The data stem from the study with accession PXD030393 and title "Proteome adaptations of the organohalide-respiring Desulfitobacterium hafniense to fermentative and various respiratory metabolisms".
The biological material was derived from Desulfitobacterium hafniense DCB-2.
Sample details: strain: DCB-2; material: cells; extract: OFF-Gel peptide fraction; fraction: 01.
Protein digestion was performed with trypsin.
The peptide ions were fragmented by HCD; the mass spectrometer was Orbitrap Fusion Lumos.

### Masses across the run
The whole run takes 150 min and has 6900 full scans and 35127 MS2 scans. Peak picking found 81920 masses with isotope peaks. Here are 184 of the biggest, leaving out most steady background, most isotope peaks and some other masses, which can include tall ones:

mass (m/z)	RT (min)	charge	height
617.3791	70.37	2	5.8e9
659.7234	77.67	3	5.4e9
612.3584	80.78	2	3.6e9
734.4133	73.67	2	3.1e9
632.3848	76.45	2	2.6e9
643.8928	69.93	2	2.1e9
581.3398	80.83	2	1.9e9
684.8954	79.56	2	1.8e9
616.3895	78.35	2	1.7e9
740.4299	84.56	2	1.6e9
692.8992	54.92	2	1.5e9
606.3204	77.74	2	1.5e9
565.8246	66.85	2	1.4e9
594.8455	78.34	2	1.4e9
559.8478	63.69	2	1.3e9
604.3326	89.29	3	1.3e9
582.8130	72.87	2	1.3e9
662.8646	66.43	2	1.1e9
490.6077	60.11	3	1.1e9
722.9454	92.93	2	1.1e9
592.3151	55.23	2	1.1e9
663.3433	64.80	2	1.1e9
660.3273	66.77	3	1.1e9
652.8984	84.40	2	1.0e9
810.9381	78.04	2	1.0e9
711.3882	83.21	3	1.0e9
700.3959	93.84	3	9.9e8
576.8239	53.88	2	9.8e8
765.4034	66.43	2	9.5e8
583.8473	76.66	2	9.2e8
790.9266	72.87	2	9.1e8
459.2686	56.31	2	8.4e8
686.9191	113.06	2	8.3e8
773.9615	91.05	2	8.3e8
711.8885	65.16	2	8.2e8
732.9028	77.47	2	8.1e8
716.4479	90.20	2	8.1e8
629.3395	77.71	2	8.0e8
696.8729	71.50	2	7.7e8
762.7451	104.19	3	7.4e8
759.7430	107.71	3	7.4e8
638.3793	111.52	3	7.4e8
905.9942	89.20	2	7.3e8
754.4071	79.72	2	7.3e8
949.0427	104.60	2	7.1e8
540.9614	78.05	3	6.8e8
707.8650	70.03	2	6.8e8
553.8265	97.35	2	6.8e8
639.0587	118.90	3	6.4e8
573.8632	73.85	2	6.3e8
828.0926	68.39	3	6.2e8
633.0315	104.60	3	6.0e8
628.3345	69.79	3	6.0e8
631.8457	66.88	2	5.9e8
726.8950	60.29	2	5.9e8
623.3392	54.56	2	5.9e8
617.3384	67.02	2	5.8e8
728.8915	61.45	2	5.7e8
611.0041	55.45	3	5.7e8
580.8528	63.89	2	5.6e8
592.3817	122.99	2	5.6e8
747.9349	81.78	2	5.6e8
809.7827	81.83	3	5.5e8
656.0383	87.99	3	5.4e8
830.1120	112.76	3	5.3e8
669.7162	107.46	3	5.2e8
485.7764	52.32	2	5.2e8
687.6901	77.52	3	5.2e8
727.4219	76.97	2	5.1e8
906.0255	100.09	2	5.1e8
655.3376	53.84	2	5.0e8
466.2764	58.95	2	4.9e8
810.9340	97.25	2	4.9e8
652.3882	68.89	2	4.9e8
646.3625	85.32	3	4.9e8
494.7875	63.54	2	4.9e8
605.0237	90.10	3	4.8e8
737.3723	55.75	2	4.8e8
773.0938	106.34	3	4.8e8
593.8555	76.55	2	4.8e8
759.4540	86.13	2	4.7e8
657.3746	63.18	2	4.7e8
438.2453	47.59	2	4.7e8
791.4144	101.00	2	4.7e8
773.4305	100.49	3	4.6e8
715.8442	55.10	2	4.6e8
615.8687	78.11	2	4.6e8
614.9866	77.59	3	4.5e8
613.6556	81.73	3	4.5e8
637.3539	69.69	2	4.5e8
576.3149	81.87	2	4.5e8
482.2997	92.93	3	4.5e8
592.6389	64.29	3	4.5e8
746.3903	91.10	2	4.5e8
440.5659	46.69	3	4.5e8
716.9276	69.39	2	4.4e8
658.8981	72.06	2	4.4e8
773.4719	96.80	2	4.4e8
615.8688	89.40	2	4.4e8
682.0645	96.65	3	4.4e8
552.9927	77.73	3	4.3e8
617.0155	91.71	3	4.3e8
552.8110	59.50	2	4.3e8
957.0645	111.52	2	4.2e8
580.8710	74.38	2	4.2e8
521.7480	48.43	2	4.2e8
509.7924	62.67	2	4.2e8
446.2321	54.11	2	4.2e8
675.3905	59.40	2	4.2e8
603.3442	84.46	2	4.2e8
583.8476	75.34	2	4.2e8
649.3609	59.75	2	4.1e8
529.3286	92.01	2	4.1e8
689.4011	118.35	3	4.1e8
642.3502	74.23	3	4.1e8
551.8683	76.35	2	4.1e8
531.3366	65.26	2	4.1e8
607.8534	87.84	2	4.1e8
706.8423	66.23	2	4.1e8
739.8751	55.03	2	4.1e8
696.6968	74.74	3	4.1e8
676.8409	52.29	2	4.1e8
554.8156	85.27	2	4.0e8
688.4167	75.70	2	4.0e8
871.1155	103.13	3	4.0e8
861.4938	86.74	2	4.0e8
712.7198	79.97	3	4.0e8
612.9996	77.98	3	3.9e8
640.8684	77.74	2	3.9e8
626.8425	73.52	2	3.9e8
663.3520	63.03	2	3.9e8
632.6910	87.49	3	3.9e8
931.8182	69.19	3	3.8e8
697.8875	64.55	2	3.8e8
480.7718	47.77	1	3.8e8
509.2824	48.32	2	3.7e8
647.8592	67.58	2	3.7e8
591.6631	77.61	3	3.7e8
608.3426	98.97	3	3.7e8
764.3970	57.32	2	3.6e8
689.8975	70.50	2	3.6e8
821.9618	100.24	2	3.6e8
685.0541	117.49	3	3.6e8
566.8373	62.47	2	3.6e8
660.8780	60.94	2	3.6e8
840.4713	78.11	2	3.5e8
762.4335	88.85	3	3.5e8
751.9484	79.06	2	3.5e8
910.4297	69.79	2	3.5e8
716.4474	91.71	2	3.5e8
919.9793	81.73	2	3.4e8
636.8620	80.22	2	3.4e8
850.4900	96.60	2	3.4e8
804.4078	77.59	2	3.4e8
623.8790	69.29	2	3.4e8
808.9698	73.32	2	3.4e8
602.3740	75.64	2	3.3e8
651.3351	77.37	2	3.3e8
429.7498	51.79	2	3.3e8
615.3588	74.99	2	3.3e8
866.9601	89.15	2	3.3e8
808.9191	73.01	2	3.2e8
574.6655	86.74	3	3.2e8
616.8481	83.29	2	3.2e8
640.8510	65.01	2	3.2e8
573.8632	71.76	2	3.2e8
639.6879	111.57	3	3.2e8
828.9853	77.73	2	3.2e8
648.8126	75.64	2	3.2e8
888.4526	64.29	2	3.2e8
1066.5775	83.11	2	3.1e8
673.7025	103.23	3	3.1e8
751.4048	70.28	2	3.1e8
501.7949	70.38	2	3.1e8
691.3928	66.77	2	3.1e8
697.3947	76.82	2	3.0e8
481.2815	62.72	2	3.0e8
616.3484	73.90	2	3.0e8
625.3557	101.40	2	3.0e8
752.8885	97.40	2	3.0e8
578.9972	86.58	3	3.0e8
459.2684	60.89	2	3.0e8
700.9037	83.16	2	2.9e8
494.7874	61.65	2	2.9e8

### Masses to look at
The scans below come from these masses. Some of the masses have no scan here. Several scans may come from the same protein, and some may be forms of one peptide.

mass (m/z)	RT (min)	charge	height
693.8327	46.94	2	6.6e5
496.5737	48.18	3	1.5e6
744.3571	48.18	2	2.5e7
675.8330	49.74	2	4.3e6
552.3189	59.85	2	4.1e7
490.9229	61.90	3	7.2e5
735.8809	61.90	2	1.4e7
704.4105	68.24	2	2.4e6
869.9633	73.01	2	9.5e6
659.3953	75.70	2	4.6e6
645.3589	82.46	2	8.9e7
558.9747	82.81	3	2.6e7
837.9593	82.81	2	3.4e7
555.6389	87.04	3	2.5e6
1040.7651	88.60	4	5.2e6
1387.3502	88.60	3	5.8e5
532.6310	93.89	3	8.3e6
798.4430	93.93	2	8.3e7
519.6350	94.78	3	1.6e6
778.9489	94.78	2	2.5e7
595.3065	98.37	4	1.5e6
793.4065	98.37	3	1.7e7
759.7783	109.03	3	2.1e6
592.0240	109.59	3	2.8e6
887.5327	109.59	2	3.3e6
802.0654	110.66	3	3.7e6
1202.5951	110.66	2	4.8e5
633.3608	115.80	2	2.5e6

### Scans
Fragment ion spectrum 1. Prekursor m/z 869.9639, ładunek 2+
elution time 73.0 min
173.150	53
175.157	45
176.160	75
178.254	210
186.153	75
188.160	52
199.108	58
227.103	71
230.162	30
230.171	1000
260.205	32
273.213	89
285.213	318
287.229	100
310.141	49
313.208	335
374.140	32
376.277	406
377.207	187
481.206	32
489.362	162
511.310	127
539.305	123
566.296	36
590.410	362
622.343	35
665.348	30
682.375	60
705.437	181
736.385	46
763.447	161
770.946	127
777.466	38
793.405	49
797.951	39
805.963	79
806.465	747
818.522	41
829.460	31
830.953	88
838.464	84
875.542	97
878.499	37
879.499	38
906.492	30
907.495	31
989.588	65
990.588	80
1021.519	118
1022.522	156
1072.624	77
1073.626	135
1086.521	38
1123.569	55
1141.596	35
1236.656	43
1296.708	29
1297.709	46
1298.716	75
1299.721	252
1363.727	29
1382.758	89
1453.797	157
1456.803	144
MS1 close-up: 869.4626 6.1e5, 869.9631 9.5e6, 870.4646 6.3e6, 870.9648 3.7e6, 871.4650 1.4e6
Leading candidate: [TMT6plex]-M[Oxidation]PEM[Oxidation]NGIDTLK[TMT6plex] [99%]
Labelled peaks:
y1	376.277
y2	489.362
y3	590.410
y4	705.437
y5	818.522
y6	875.542
y7	989.588
b1	377.207
y8-CH4SO	1072.624
y10-CH4SO	1298.716
b3-CH4SO	539.305
intact tag	230.171
y7 M+1	990.588

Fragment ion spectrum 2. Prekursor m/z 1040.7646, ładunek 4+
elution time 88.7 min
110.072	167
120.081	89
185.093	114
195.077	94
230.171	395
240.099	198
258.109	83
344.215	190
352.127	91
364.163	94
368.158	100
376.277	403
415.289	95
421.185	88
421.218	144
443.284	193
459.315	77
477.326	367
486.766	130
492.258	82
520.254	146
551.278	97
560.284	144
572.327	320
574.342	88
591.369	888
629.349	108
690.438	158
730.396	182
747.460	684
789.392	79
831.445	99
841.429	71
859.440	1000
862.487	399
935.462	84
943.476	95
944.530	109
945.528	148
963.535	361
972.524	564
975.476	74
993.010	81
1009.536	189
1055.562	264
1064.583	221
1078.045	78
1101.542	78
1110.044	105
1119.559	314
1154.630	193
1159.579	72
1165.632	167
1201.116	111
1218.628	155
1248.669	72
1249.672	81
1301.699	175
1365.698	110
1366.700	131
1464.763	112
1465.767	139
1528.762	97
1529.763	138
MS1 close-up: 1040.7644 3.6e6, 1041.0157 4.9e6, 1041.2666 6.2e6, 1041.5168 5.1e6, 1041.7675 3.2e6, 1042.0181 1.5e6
Leading candidate: [TMT6plex]-NVEGTEIM[Oxidation]VFYPEHGVSTVQEQQM[Oxidation]TTTDGVNTK[TMT6plex] [99%]
Labelled peaks:
y1	376.277
y2	477.326
y3	591.369
y4	690.438
y5	747.460
y6	862.487
y7	963.535
y8	1064.583
y9	1165.632
b1	344.215
b2	443.284
b3	572.327
b4	629.349
b5	730.396
b6	859.440
b7	972.524
b8	1119.559
b9	1218.628
b10	1365.698
b11	1528.762
y2-H2O	459.315
y3-NH3	574.342
y7-H2O	945.528
y10-CH4SO	1248.669
b6-H2O	841.429
b8-CH4SO	1055.562
b8-H2O	1101.542
b9-CH4SO	1154.630
b10-CH4SO	1301.699
b11-CH4SO	1464.763
b18-NH3 2+	1110.044
b19-NH3 2+	1159.579
a2	415.289
a6	831.445
a7	944.530
internal-QE-H2O	240.099
internal-QE	258.109
internal-PEH	364.163
internal-PEHG	421.185
internal-PEHGV	520.254
imm H	110.072
imm F	120.081
intact tag	230.171
y10-CH4SO M+1	1249.672
b10 M+1	1366.700
b11-CH4SO M+1	1465.767
b11 M+1	1529.763

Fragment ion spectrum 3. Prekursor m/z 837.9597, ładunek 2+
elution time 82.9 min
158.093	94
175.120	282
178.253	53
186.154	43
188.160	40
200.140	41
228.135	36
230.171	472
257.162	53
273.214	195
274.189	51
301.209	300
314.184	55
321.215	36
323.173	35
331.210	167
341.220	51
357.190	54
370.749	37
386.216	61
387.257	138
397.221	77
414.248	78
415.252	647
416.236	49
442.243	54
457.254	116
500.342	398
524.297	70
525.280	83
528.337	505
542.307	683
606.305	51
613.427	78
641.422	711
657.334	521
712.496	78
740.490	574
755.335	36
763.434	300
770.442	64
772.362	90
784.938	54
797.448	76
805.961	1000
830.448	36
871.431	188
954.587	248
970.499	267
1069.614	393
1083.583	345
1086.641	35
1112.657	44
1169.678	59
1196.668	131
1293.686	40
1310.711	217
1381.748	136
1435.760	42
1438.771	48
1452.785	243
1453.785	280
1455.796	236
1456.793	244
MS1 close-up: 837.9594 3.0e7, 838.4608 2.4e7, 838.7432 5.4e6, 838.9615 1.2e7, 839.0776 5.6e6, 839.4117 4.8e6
Leading candidate: [TMT6plex]-ANILVVDDQM[Oxidation]GVR [98%]
Labelled peaks:
y1	175.120
y2	274.189
y3	331.210
y5	606.305
b1	301.209
b2	415.252
b3	528.337
b4	641.422
b5	740.490
b7	954.587
b8	1069.614
y1-NH3	158.093
y2-NH3	257.162
y3-NH3	314.184
y4-CH4SO	414.248
y5-CH4SO	542.307
y6-CH4SO	657.334
y7-CH4SO	772.362
y8-CH4SO	871.431
y9-CH4SO	970.499
y10-CH4SO	1083.583
y11-CH4SO	1196.668
y12-CH4SO	1310.711
a1	273.214
a2	387.257
a3	500.342
a4	613.427
a5	712.496
prec-CH4SO 2+	805.961
internal-NI-CO	200.140
internal-NI	228.135
internal-NIL	341.220
intact tag	230.171

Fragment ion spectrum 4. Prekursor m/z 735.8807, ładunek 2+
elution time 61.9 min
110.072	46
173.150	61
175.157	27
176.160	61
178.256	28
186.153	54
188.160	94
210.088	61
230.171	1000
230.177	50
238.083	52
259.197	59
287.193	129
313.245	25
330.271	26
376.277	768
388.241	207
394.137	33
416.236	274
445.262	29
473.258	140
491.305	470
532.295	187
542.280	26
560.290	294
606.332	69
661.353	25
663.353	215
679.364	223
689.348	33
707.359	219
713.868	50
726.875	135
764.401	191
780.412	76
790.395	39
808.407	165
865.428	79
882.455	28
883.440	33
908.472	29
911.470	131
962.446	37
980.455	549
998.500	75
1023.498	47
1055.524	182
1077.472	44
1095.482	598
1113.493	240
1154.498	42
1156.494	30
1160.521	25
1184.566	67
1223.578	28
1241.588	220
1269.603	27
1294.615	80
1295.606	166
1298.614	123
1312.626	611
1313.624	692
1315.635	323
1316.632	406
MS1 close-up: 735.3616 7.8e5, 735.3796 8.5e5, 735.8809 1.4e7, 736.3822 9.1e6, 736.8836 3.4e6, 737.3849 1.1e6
Leading candidate: [TMT6plex]-GEGSFTGDDK[TMT6plex] [99%]
Labelled peaks:
y1	376.277
y2	491.305
y3	606.332
y4	663.353
y5	764.401
y6	911.470
y7	998.500
y8	1055.524
y9	1184.566
b1	287.193
b2	416.236
b3	473.258
b4	560.290
b5	707.359
b6	808.407
b7	865.428
b8	980.455
b9	1095.482
b4-H2O	542.280
b5-H2O	689.348
b6-H2O	790.395
b8-H2O	962.446
b9-H2O	1077.472
a1	259.197
a2	388.241
a3	445.262
a4	532.295
a5	679.364
a6	780.412
prec-H2O 2+	726.875
intact tag	230.171

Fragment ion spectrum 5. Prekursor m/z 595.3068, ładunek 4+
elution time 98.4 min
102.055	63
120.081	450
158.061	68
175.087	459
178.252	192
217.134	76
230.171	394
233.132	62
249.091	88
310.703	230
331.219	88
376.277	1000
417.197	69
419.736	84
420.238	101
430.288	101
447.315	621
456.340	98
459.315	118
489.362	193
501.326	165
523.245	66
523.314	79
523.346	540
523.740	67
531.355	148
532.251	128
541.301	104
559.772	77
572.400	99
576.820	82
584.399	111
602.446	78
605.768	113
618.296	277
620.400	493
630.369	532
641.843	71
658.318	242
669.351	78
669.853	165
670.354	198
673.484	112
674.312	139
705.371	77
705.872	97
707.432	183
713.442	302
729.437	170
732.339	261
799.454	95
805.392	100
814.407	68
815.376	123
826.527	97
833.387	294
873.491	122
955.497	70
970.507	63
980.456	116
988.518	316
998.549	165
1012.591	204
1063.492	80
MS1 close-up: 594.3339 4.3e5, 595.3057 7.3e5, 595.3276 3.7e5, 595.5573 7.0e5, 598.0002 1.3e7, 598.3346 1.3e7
Leading candidate: [TMT6plex]-ESGDNTFTM[Oxidation]IASTASPFK[TMT6plex] [90%]
Labelled peaks:
y1	376.277
y2	523.346
y3	620.400
y3 2+	310.703
y4	707.432
b4	618.296
b5	732.339
b6	833.387
b7	980.456
b6-H2O	815.376
b8-H2O	1063.492
a1	331.219
a6	805.392
imm E	102.055
imm F	120.081
intact tag	230.171

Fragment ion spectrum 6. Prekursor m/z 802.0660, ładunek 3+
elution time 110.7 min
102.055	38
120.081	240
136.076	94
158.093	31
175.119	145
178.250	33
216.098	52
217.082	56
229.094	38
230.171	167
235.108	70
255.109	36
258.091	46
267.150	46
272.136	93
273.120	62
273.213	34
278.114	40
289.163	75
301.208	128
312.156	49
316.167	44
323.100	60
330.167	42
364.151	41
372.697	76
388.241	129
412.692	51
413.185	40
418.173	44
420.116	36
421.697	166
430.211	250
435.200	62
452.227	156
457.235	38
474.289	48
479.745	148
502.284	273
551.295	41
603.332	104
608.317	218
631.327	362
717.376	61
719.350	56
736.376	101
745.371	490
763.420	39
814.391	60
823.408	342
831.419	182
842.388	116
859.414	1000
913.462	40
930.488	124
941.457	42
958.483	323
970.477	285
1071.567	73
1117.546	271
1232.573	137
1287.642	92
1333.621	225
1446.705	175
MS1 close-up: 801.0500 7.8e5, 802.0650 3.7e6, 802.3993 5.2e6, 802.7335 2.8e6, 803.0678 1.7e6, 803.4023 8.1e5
Leading candidate: [TMT6plex]-ASNENNVLTDFFSQGVYNR [99%]
Labelled peaks:
y1	175.119
y2	289.163
y3	452.227
y4	551.295
y5	608.317
y6	736.376
y7	823.408
y8	970.477
y9	1117.546
y10	1232.573
y11	1333.621
y12	1446.705
b1	301.208
b2	388.241
b3	502.284
b4	631.327
b5	745.371
b6	859.414
b7	958.483
b8	1071.567
b10	1287.642
y1-NH3	158.093
y2-NH3	272.136
y3-NH3	435.200
y6-NH3	719.350
b6-NH3	842.388
b7-NH3	941.457
a1	273.213
a3	474.289
a4	603.332
a5	717.376
a6	831.419
a7	930.488
internal-SQ	216.098
internal-TD	217.082
internal-NN	229.094
internal-FS	235.108
internal-SQG-H2O	255.109
internal-SQG	273.120
internal-YN	278.114
internal-LTD-H2O	312.156
internal-LTD	330.167
internal-TDF	364.151
imm E	102.055
imm F	120.081
imm Y	136.076
intact tag	230.171

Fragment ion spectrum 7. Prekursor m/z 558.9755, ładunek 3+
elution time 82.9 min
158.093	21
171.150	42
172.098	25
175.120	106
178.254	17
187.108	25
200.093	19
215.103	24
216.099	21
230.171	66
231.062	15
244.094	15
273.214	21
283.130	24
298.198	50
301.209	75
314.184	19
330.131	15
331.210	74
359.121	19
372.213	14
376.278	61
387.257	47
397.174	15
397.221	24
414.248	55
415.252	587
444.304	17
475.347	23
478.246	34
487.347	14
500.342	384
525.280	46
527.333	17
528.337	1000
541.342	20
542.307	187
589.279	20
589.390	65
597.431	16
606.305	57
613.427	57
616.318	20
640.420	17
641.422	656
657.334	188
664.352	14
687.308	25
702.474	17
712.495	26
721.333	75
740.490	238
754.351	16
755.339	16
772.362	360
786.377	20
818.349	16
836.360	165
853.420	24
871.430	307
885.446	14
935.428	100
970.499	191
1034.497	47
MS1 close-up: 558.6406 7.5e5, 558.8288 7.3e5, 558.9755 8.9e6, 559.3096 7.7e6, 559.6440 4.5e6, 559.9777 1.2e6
The same neutral mass as scan 3, in a different charge state and at about the same time. Recurring here: that scan's b1, b2, b3, b4, b5, y1, y3 and y5.
Leading candidate: [TMT6plex]-ANILVVDDQM[Oxidation]GVR [99%]
Labelled peaks:
y1	175.120
y3	331.210
y4	478.246
y5	606.305
y6	721.333
y7	836.360
y8	935.428
y9	1034.497
b1	301.209
b2	415.252
b3	528.337
b4	641.422
b5	740.490
y1-NH3	158.093
y3-NH3	314.184
y4-CH4SO	414.248
y5-CH4SO	542.307
y5-NH3	589.279
y6-CH4SO	657.334
y7-CH4SO	772.362
y7-H2O	818.349
y8-CH4SO	871.430
y9-CH4SO	970.499
a1	273.214
a2	387.257
a3	500.342
a4	613.427
a5	712.495
internal-VD-CO	187.108
internal-VD	215.103
internal-DQ-CO	216.099
internal-DD	231.062
internal-DQ	244.094
internal-VDD	330.131
internal-DDQ	359.121
intact tag	230.171

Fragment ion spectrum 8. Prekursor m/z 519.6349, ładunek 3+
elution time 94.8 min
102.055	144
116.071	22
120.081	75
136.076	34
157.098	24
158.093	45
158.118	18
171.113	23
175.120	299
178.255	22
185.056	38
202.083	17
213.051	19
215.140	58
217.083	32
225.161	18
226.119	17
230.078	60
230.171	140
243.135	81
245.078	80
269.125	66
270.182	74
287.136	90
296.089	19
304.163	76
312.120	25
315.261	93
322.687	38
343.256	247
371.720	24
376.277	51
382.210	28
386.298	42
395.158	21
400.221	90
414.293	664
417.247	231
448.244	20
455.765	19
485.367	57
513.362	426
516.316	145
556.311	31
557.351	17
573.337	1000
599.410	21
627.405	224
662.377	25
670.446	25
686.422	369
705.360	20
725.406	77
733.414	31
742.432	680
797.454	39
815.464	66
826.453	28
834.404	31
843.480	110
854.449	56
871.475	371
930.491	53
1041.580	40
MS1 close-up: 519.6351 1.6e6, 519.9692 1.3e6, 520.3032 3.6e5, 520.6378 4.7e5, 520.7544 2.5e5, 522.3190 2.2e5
Leading candidate: [TMT6plex]-IAVNDELGVLER [99%]
Labelled peaks:
y1	175.120
y2	304.163
y3	417.247
y4	516.316
y5	573.337
y6	686.422
y7	815.464
y8	930.491
b1	343.256
b2	414.293
b3	513.362
b4	627.405
b5	742.432
b6	871.475
b8	1041.580
y1-NH3	158.093
y2-NH3	287.136
y3-NH3	400.221
y5-NH3	556.311
y7-H2O	797.454
b5-NH3	725.406
b6-NH3	854.449
a1	315.261
a2	386.298
a3	485.367
a4	599.410
a6	843.480
internal-GV	157.098
internal-AV	171.113
internal-ND-CO	202.083
internal-EL-CO	215.140
internal-DE-CO	217.083
internal-ND	230.078
internal-EL	243.135
internal-DE	245.078
internal-LGV	270.182
imm E	102.055
intact tag	230.171

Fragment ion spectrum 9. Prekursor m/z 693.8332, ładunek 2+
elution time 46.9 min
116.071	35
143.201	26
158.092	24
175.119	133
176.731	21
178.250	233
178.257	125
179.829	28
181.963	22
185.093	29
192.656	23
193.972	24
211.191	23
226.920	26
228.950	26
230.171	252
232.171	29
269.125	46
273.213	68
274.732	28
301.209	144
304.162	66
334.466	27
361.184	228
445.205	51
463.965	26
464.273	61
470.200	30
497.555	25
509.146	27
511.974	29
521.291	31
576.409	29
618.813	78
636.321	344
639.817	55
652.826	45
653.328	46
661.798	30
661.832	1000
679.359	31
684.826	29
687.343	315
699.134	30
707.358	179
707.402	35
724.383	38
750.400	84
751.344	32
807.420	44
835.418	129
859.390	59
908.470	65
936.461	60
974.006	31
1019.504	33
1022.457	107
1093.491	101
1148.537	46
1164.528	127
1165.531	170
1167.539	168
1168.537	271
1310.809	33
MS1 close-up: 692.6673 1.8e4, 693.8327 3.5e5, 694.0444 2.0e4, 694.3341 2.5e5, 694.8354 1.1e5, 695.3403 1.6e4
Leading candidate: [TMT6plex]-AYGDAQTM[Oxidation]ER [99%]
Labelled peaks:
y1	175.119
y2	304.162
y6	751.344
b1	301.209
b2	464.273
b3	521.291
b4	636.321
b5	707.358
b6	835.418
b7	936.461
y1-NH3	158.092
y6-CH4SO	687.343
y8-CH4SO	859.390
y9-CH4SO	1022.457
b8-CH4SO	1019.504
a1	273.213
a5	679.359
a6	807.420
a7	908.470
prec-CH4SO 2+	661.832
prec-H2O 2+	684.826
intact tag	230.171

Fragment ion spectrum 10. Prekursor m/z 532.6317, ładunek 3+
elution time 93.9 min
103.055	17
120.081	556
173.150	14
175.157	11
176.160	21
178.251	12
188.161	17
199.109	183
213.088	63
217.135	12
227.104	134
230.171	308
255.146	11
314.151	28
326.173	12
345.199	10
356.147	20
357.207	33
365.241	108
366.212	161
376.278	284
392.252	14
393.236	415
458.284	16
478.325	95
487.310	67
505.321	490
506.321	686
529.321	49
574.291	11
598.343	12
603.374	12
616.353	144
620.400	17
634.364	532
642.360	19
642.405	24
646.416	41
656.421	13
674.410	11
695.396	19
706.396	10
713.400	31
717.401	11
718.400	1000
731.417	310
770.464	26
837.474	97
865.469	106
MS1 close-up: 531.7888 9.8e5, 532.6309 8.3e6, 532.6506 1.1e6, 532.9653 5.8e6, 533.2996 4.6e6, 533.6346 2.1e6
Leading candidate: [TMT6plex]-YLPDFPEEK[TMT6plex] [99%]
Labelled peaks:
y1	376.278
y2	505.321
y3	634.364
y4	731.417
y4 2+	366.212
b1	393.236
b2	506.321
b3	603.374
b4	718.400
b5	865.469
y2-H2O	487.310
y3-H2O	616.353
y4-H2O	713.400
y4-H2O 2+	357.207
a1	365.241
a2	478.325
a5	837.474
internal-PE-CO	199.109
internal-PD	213.088
internal-PE	227.104
internal-LPD	326.173
internal-PEE	356.147
imm F	120.081
intact tag	230.171

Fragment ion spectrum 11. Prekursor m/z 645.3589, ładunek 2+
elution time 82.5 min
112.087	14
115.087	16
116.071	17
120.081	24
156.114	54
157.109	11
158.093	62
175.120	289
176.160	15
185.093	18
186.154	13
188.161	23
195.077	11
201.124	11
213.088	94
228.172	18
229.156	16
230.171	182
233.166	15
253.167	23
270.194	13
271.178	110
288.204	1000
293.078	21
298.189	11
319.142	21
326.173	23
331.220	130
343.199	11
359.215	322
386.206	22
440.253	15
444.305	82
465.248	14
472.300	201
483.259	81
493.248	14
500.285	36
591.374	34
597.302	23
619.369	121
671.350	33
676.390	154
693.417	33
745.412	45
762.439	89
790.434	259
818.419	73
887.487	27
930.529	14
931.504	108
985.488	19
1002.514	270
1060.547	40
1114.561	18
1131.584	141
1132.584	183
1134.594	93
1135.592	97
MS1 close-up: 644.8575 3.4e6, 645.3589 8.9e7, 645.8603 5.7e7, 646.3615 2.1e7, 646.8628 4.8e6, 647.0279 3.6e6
Leading candidate: [TMT6plex]-EIFGNPDLR [99%]
Labelled peaks:
y1	175.120
y2	288.204
y4	500.285
y6	671.350
y7	818.419
y8	931.504
b1	359.215
b2	472.300
b3	619.369
b4	676.390
b5	790.434
b6	887.487
b7	1002.514
y1-H2O	157.109
y1-NH3	158.093
y2-H2O	270.194
y2-NH3	271.178
y3-NH3	386.206
y4-NH3	483.259
y5-NH3	597.302
b7-NH3	985.488
a1	331.220
a2	444.305
a3	591.374
a5	762.439
internal-PD-CO	185.093
internal-PD	213.088
internal-FGN	319.142
internal-PDL	326.173
imm R-NH3	112.087
imm F	120.081
intact tag	230.171

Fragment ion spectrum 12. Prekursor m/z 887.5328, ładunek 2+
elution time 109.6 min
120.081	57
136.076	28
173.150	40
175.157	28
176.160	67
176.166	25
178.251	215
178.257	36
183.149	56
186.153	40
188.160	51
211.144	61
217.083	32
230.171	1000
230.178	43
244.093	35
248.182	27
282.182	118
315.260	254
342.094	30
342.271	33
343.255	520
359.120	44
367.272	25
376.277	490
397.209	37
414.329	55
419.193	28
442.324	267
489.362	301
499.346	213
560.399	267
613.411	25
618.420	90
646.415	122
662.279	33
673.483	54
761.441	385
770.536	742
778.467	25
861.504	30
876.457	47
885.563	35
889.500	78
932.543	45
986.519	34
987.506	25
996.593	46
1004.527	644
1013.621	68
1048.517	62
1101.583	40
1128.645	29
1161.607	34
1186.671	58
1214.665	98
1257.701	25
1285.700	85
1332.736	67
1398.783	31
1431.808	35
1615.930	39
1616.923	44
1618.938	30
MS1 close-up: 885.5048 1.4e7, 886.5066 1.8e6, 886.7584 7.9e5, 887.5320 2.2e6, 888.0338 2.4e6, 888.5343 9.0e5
Leading candidate: [TMT6plex]-LVGFDQDPLAIK[TMT6plex] [99%]
Labelled peaks:
y1	376.277
y2	489.362
y3	560.399
y4	673.483
y5	770.536
y6	885.563
y7	1013.621
y8	1128.645
y10	1332.736
y11	1431.808
b1	343.255
b2	442.324
b3	499.346
b4	646.415
b5	761.441
b6	889.500
b7	1004.527
b8	1101.583
b9	1214.665
b10	1285.700
b11	1398.783
y7-NH3	996.593
y9-H2O	1257.701
b7-H2O	986.519
b7-NH3	987.506
a1	315.260
a2	414.329
a4	618.420
a6	861.504
a9	1186.671
internal-PL-CO	183.149
internal-PL	211.144
internal-DQ	244.093
internal-PLA	282.182
internal-DQD	359.120
internal-DPLA	397.209
internal-VGFD	419.193
imm F	120.081
intact tag	230.171

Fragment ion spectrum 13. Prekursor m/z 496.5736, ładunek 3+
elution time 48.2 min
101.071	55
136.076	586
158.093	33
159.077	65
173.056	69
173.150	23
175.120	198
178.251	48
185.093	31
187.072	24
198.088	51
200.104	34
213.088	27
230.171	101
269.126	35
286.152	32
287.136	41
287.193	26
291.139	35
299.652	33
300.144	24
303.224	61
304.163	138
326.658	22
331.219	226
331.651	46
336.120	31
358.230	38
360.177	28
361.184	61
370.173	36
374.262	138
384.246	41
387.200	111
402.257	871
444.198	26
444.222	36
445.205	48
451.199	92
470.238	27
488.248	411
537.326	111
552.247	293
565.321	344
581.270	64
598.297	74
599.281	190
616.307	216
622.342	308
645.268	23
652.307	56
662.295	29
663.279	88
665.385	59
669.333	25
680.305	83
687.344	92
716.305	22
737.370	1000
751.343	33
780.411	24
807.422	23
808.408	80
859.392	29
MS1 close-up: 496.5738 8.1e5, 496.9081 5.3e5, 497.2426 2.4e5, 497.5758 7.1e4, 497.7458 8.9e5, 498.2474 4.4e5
Against scan 9, this peptide measures about 101.05 Da heavier. The peaks in common include scan 9's y1, y2 and y6. Moved by the same mass: that scan's b1 to 402.257 (b2 here), b2 to 565.321 (b3 here), b3 to 622.342 (b4 here), b4 to 737.370 (b5 here), b5 to 808.408 (b6 here).
Leading candidate: [TMT6plex]-TAYGDAQTM[Oxidation]ER [99%]
Labelled peaks:
y1	175.120
y2	304.163
y3	451.199
y4	552.247
y5	680.305
y6	751.343
b1	331.219
b2	402.257
b3	565.321
b4	622.342
b5	737.370
b6	808.408
y1-NH3	158.093
y2-H2O	286.152
y2-NH3	287.136
y3-CH4SO	387.200
y4-CH4SO	488.248
y5-CH4SO	616.307
y5-H2O	662.295
y5-NH3	663.279
y5-H2O 2+	331.651
y6-CH4SO	687.344
y8-CH4SO	859.392
b2-H2O	384.246
a1	303.224
a2	374.262
a3	537.326
a6	780.411
internal-DA-CO	159.077
internal-GD	173.056
internal-DA	187.072
internal-AQ	200.104
internal-YGD	336.120
imm Q	101.071
imm Y	136.076
intact tag	230.171

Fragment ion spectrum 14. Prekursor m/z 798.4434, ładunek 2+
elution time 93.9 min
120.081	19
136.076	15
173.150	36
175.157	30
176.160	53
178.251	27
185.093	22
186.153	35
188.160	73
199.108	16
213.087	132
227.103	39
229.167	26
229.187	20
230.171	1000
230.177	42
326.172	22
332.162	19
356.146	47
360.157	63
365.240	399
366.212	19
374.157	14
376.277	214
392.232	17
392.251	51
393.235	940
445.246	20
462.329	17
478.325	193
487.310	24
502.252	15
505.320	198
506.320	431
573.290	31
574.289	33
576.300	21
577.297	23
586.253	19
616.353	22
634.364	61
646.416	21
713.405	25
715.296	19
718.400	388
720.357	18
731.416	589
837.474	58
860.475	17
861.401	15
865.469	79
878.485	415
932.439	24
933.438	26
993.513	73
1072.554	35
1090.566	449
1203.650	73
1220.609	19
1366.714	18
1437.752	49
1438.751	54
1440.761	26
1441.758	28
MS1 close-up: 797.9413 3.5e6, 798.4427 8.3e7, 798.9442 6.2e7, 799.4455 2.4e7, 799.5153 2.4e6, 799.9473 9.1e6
The same neutral mass as scan 10, at another charge and at about the same time. The peaks in common include scan 10's b2, b4, b5, y1, y2, y3, y4 and y4 2+.
Leading candidate: [TMT6plex]-YLPDFPEEK[TMT6plex] [99%]
Labelled peaks:
y1	376.277
y2	505.320
y3	634.364
y4	731.416
y4 2+	366.212
y5	878.485
y6	993.513
y7	1090.566
y8	1203.650
b1	393.235
b2	506.320
b4	718.400
b5	865.469
b8	1220.609
y2-H2O	487.310
y3-H2O	616.353
y4-H2O	713.405
y5-H2O	860.475
y7-H2O	1072.554
a1	365.240
a2	478.325
a5	837.474
internal-PD-CO	185.093
internal-PE-CO	199.108
internal-PD	213.087
internal-PE	227.103
internal-LPD	326.172
internal-PEE	356.146
internal-PDF	360.157
internal-PDFPE	586.253
internal-PDFPEE	715.296
imm F	120.081
imm Y	136.076
intact tag	230.171

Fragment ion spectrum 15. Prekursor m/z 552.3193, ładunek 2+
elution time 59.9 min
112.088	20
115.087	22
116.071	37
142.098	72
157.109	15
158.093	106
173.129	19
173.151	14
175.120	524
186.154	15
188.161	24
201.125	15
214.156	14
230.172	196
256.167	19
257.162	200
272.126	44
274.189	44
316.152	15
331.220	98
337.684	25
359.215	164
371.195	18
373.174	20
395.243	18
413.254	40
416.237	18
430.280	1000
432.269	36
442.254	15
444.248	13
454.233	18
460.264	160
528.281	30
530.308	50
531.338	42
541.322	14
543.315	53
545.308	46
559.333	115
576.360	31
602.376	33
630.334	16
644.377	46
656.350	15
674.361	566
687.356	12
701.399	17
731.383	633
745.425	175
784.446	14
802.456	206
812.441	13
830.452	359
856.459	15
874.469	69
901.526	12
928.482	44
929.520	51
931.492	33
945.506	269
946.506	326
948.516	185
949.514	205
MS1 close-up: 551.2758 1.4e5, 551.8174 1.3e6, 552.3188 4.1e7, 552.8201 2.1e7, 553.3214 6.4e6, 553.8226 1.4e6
Leading candidate: [TMT6plex]-ETVDGVVR [99%]
Labelled peaks:
y1	175.120
y2	274.189
y4	430.280
y5	545.308
y6	644.377
y7	745.425
b1	359.215
b2	460.264
b3	559.333
b4	674.361
b5	731.383
b6	830.452
b7	929.520
y1-H2O	157.109
y1-NH3	158.093
y2-NH3	257.162
y4-NH3	413.254
y5-NH3	528.281
b2-H2O	442.254
b3-H2O	541.322
b4-H2O	656.350
b6-H2O	812.441
a1	331.220
a2	432.269
a3	531.338
a6	802.456
a7	901.526
prec-H2O 2+	543.315
internal-TV-CO	173.129
internal-TV	201.125
internal-GVV	256.167
internal-VDG	272.126
internal-TVD	316.152
internal-VDGV	371.195
internal-TVDG	373.174
imm R-NH3	112.088
intact tag	230.172

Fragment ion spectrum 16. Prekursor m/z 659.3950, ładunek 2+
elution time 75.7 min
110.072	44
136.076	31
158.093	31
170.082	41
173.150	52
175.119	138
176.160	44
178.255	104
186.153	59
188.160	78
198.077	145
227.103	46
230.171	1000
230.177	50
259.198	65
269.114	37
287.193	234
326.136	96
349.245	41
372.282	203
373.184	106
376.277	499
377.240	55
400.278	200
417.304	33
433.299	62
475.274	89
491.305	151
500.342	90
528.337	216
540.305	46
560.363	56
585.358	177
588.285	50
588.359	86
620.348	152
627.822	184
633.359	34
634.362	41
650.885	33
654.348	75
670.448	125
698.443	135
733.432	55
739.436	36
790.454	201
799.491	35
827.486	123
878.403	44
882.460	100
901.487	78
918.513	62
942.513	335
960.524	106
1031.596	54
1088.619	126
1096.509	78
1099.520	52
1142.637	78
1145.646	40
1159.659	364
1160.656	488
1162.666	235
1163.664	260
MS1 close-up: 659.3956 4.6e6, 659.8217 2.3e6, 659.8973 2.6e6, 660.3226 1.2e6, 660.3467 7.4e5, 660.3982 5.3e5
Leading candidate: [TMT6plex]-GLQGLEDK[TMT6plex] [99%]
Labelled peaks:
y1	376.277
y2	491.305
y3	620.348
y4	733.432
y5	790.454
y6	918.513
y7	1031.596
b1	287.193
b2	400.278
b3	528.337
b4	585.358
b5	698.443
b6	827.486
b7	942.513
y6-NH3	901.487
a1	259.198
a2	372.282
a3	500.342
a5	670.448
a6	799.491
prec-NH3 2+	650.885
intact tag	230.171

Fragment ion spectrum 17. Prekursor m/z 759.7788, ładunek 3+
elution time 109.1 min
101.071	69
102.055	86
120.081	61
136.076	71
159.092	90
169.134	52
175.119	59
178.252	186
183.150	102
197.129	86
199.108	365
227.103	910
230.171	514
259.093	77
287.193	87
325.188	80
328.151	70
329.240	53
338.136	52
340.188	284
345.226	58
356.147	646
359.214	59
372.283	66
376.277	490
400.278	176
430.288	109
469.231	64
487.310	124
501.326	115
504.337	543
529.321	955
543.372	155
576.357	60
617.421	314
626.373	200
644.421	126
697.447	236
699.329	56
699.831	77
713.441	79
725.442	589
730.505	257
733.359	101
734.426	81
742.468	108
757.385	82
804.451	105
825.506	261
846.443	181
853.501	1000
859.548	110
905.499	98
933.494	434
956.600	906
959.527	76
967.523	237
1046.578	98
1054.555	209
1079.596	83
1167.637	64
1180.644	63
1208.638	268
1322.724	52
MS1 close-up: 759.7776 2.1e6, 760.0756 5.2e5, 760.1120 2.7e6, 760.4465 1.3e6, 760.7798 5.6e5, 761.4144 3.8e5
Leading candidate: [TMT6plex]-GLEPVQPEEIPELIQK[TMT6plex] [99%]
Labelled peaks:
y1	376.277
y2	504.337
y3	617.421
y4	730.505
y5	859.548
y6	956.600
b1	287.193
b2	400.278
b3	529.321
b4	626.373
b5	725.442
b6	853.501
b8	1079.596
b9	1208.638
y2-NH3	487.310
a2	372.283
a3	501.326
a5	697.447
a6	825.506
a9	1180.644
internal-PV-CO	169.134
internal-PV	197.129
internal-EP-CO	199.108
internal-EP	227.103
internal-EE	259.093
internal-PVQ	325.188
internal-PEE-H2O	338.136
internal-LEP	340.188
internal-PEE	356.147
internal-PEEI	469.231
imm Q	101.071
imm E	102.055
intact tag	230.171

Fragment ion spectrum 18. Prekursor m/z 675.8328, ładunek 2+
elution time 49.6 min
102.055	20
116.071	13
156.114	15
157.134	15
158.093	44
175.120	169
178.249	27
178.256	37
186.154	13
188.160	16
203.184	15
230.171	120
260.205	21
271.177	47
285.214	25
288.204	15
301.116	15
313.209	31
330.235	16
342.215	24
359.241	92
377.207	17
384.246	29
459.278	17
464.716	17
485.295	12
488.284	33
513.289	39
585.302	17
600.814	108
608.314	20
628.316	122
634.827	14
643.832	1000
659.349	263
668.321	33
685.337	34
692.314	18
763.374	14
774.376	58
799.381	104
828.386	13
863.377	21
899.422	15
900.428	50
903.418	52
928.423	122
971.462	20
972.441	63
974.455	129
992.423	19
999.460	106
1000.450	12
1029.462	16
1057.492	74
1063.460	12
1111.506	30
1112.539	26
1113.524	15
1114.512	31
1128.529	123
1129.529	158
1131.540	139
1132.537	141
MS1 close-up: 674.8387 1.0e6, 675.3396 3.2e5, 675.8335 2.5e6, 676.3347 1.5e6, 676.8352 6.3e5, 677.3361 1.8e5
Leading candidate: [TMT6plex]-M[Oxidation]AEN[Deamidated]GNEALR [99%]
Labelled peaks:
y1	175.120
y2	288.204
y3	359.241
y4	488.284
y6	659.349
y7	774.376
y8	903.418
y9	974.455
b1	377.207
b4	692.314
b6	863.377
b7	992.423
b8	1063.460
y1-NH3	158.093
y2-NH3	271.177
y3-NH3	342.215
y5-NH3	585.302
b2-CH4SO	384.246
b3-CH4SO	513.289
b4-CH4SO	628.316
b5-CH4SO	685.337
b6-CH4SO	799.381
b7-CH4SO	928.423
b8-CH4SO	999.460
b9-CH4SO	1112.539
prec-CH4SO 2+	643.832
internal-GNE	301.116
imm E	102.055
intact tag	230.171

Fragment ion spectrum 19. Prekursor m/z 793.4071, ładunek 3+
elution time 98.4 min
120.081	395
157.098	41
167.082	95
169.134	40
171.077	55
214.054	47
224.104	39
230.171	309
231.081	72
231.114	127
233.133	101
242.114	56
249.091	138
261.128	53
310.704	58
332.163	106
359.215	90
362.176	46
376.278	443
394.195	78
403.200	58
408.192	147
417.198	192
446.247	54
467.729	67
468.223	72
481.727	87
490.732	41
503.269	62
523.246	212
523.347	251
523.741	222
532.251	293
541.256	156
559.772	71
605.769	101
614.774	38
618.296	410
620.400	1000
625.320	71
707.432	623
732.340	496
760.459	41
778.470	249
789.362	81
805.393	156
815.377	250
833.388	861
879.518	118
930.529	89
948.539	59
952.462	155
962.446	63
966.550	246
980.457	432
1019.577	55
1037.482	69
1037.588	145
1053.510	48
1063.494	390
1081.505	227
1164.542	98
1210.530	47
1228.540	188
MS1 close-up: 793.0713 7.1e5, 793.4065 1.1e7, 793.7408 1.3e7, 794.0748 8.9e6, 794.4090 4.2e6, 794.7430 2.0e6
Same neutral mass as scan 5, at another charge and at about the same time. Shared peaks include scan 5's b5, b6, b7, y1, y2, y3, y3 2+ and y4.
Leading candidate: [TMT6plex]-ESGDNTFTM[Oxidation]IASTASPFK[TMT6plex] [99%]
Labelled peaks:
y1	376.278
y2	523.347
y3	620.400
y3 2+	310.704
y4	707.432
y5	778.470
y6	879.518
y7	966.550
y8	1037.588
b1	359.215
b2	446.247
b3	503.269
b4	618.296
b5	732.340
b6	833.388
b7	980.457
b8	1081.505
b9	1228.540
y5-H2O	760.459
y7-H2O	948.539
y8-H2O	1019.577
b6-H2O	815.377
b7-H2O	962.446
b8-H2O	1063.494
b9-CH4SO	1164.542
b9-H2O	1210.530
a6	805.393
a7	952.462
a8	1053.510
internal-TM[Oxidation]-H2O	231.081
internal-M[Oxidation]I-CO	233.133
internal-TM[Oxidation]	249.091
internal-M[Oxidation]I	261.128
internal-M[Oxidation]IA	332.163
internal-TM[Oxidation]I	362.176
internal-ASPF	403.200
imm F	120.081
intact tag	230.171

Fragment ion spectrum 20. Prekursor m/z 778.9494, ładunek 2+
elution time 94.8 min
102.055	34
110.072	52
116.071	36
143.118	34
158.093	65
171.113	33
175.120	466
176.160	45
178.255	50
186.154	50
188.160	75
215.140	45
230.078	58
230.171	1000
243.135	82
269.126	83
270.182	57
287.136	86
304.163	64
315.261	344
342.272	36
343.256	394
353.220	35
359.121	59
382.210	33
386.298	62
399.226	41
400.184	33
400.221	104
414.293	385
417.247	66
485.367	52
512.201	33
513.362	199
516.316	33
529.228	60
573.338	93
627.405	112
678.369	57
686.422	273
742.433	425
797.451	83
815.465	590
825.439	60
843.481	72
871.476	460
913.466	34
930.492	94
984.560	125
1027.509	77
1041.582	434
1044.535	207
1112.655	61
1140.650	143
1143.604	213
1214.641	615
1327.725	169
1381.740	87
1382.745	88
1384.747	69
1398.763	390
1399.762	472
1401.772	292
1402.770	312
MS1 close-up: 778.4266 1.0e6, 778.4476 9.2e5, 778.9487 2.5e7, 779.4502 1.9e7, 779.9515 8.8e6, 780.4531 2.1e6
Same neutral mass as scan 8, at another charge and at about the same time. Shared peaks include scan 8's y1, y2, y3, y4, y5, y6, y7 and y8.
Leading candidate: [TMT6plex]-IAVNDELGVLER [99%]
Labelled peaks:
y1	175.120
y2	304.163
y3	417.247
y4	516.316
y5	573.338
y6	686.422
y7	815.465
y8	930.492
y9	1044.535
y10	1143.604
y11	1214.641
b1	343.256
b2	414.293
b3	513.362
b4	627.405
b5	742.433
b6	871.476
b7	984.560
b8	1041.582
b9	1140.650
y1-NH3	158.093
y2-NH3	287.136
y3-NH3	400.221
y7-H2O	797.451
y8-NH3	913.466
y9-NH3	1027.509
a1	315.261
a2	386.298
a3	485.367
a6	843.481
a9	1112.655
internal-AV-CO	143.118
internal-AV	171.113
internal-EL-CO	215.140
internal-ND	230.078
internal-EL	243.135
internal-LGV	270.182
internal-NDE	359.121
internal-ELGV	399.226
internal-AVND	400.184
imm E	102.055
intact tag	230.171

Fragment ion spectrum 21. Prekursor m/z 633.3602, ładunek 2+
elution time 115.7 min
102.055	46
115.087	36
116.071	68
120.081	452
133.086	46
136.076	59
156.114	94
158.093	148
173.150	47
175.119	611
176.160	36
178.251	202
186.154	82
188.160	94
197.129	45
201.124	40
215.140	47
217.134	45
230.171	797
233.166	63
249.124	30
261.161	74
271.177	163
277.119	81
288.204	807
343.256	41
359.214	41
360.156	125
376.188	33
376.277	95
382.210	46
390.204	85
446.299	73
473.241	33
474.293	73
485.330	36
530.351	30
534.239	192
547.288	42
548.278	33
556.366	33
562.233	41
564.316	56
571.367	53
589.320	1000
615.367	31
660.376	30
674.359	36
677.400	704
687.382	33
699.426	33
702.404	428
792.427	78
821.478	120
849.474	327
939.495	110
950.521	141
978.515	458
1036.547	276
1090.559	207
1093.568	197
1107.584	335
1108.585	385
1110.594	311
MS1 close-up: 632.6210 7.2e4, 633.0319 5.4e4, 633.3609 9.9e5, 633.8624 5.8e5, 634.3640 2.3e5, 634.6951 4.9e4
Leading candidate: [TMT6plex]-PFDLFELR [99%]
Labelled peaks:
y1	175.119
y2	288.204
y4	564.316
y5	677.400
y6	792.427
y7	939.495
b2	474.293
b3	589.320
b4	702.404
b5	849.474
b6	978.515
y1-NH3	158.093
y2-NH3	271.177
y4-NH3	547.288
y5-NH3	660.376
a2	446.299
a5	821.478
a6	950.521
internal-LF-CO	233.166
internal-FE-CO	249.124
internal-LF	261.161
internal-FE	277.119
internal-FDL	376.188
internal-LFE	390.204
imm E	102.055
imm F	120.081
intact tag	230.171

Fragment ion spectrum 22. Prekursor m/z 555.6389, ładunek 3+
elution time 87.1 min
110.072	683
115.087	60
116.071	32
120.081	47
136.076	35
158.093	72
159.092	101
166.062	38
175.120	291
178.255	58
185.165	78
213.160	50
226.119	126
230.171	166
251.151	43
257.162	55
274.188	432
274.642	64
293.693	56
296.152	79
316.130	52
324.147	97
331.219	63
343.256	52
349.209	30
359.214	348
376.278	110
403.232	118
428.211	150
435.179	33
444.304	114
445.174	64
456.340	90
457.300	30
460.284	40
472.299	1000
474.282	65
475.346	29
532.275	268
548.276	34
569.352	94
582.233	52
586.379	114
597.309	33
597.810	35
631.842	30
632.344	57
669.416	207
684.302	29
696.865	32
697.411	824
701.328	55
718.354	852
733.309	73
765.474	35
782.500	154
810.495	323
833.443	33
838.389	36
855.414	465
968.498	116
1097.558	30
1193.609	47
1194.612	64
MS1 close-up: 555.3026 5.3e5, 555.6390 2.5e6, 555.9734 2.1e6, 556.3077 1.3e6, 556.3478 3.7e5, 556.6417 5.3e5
Leading candidate: [TMT6plex]-ELPQIHWEEVR [99%]
Labelled peaks:
y1	175.120
y2	274.188
y3	403.232
y4	532.275
y5	718.354
y6	855.414
y6 2+	428.211
y7	968.498
y9	1193.609
y9 2+	597.309
b1	359.214
b2	472.299
b3	569.352
b4	697.411
b5	810.495
b6 2+	474.282
b8 2+	631.842
y1-NH3	158.093
y2-NH3	257.162
y5-NH3	701.328
y6-NH3	838.389
a1	331.219
a2	444.304
a4	669.416
a5	782.500
internal-PQ	226.119
internal-IH	251.151
internal-HW-CO	296.152
internal-WE	316.130
internal-HW	324.147
internal-WEE	445.174
internal-HWEE	582.233
imm H	110.072
imm W	159.092
intact tag	230.171
y9 2+ M+1	597.810
y9 M+1	1194.612

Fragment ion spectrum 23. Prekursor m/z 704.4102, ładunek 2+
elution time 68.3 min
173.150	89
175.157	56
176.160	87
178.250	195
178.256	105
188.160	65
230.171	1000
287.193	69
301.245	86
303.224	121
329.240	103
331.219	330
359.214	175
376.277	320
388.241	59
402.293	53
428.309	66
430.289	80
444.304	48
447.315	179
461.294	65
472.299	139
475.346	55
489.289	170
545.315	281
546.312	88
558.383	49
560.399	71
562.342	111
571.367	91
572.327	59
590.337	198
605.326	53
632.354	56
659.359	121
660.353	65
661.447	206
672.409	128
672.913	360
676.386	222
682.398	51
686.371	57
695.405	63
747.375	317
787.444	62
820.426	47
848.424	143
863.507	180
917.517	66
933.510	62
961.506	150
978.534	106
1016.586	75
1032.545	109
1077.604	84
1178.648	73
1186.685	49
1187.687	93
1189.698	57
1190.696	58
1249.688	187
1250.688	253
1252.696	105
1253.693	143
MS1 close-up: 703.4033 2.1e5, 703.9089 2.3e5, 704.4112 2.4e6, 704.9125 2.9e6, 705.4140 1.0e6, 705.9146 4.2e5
Leading candidate: [TMT6plex]-TVDSDTLAK[TMT6plex] [99%]
Labelled peaks:
y1	376.277
y2	447.315
y3	560.399
y4	661.447
y6	863.507
y7	978.534
y8	1077.604
b1	331.219
b2	430.289
b3	545.315
b4	632.354
b5	747.375
b6	848.424
b7	961.506
b8	1032.545
a1	303.224
a2	402.293
a6	820.426
a7	933.510
prec-H2O 2+	695.405
intact tag	230.171

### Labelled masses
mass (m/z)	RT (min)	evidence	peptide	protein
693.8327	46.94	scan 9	[TMT6plex]-AYGDAQTM[Oxidation]ER	Stage 0 sporulation protein A homolog (B8FZ84)
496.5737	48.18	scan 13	[TMT6plex]-TAYGDAQTM[Oxidation]ER	Stage 0 sporulation protein A homolog (B8FZ84)
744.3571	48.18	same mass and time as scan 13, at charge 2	[TMT6plex]-TAYGDAQTM[Oxidation]ER	Stage 0 sporulation protein A homolog (B8FZ84)
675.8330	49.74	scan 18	[TMT6plex]-M[Oxidation]AEN[Deamidated]GNEALR	Stage 0 sporulation protein A homolog (B8FZ84)
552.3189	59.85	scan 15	[TMT6plex]-ETVDGVVR	rsmH
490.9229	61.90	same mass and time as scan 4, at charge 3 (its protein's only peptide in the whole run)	[TMT6plex]-GEGSFTGDDK[TMT6plex]	DUF2179 domain-containing protein (B8FST7) (rests on one peptide)
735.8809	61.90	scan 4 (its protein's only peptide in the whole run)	[TMT6plex]-GEGSFTGDDK[TMT6plex]	DUF2179 domain-containing protein (B8FST7) (rests on one peptide)
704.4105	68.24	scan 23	[TMT6plex]-TVDSDTLAK[TMT6plex]	Threonine synthase (B8G015)
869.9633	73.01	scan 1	[TMT6plex]-M[Oxidation]PEM[Oxidation]NGIDTLK[TMT6plex]	Stage 0 sporulation protein A homolog (B8FZ84)
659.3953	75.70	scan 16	[TMT6plex]-GLQGLEDK[TMT6plex]	Threonine synthase (B8G015)
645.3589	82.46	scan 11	[TMT6plex]-EIFGNPDLR	Threonine synthase (B8G015)
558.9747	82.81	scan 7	[TMT6plex]-ANILVVDDQM[Oxidation]GVR	Stage 0 sporulation protein A homolog (B8FZ84)
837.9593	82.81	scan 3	[TMT6plex]-ANILVVDDQM[Oxidation]GVR	Stage 0 sporulation protein A homolog (B8FZ84)
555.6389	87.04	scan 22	[TMT6plex]-ELPQIHWEEVR	Threonine synthase (B8G015)
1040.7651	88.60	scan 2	[TMT6plex]-NVEGTEIM[Oxidation]VFYPEHGVSTVQEQQM[Oxidation]TTTDGVNTK[TMT6plex]	Threonine synthase (B8G015)
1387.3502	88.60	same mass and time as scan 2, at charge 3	[TMT6plex]-NVEGTEIM[Oxidation]VFYPEHGVSTVQEQQM[Oxidation]TTTDGVNTK[TMT6plex]	Threonine synthase (B8G015)
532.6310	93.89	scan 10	[TMT6plex]-YLPDFPEEK[TMT6plex]	Threonine synthase (B8G015)
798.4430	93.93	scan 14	[TMT6plex]-YLPDFPEEK[TMT6plex]	Threonine synthase (B8G015)
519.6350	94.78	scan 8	[TMT6plex]-IAVNDELGVLER	rsmH
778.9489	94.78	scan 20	[TMT6plex]-IAVNDELGVLER	rsmH
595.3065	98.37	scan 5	[TMT6plex]-ESGDNTFTM[Oxidation]IASTASPFK[TMT6plex]	Threonine synthase (B8G015)
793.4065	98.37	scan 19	[TMT6plex]-ESGDNTFTM[Oxidation]IASTASPFK[TMT6plex]	Threonine synthase (B8G015)
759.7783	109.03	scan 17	[TMT6plex]-GLEPVQPEEIPELIQK[TMT6plex]	Threonine synthase (B8G015)
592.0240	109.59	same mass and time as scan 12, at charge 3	[TMT6plex]-LVGFDQDPLAIK[TMT6plex]	rsmH
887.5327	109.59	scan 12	[TMT6plex]-LVGFDQDPLAIK[TMT6plex]	rsmH
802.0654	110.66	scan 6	[TMT6plex]-ASNENNVLTDFFSQGVYNR	Threonine synthase (B8G015)
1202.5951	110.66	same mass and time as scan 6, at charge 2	[TMT6plex]-ASNENNVLTDFFSQGVYNR	Threonine synthase (B8G015)
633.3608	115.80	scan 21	[TMT6plex]-PFDLFELR	Stage 0 sporulation protein A homolog (B8FZ84)

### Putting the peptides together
- Scans 1, 3, 7, 9, 13, 18 and 21: 6 peptides of Stage 0 sporulation protein A homolog (Dhaf_4841, B8FZ84). These scans cover residues 2-14, 30-39, 55-65, 80-90 and 103-110 of its 118 residues.
- Scans 2, 5, 6, 10, 11, 14, 16, 17, 19, 22 and 23: 9 peptides of Threonine synthase (Dhaf_3053, B8G015). These scans cover residues 34-44, 59-67, 152-184, 201-209, 287-305, 354-362, 409-426, 462-469 and 473-488 of its 494 residues.
- Scans 8, 12, 15 and 20: 3 peptides of Ribosomal RNA small subunit methyltransferase H (rsmH, B8FT64). These scans cover residues 12-19, 49-60 and 211-222 of its 310 residues.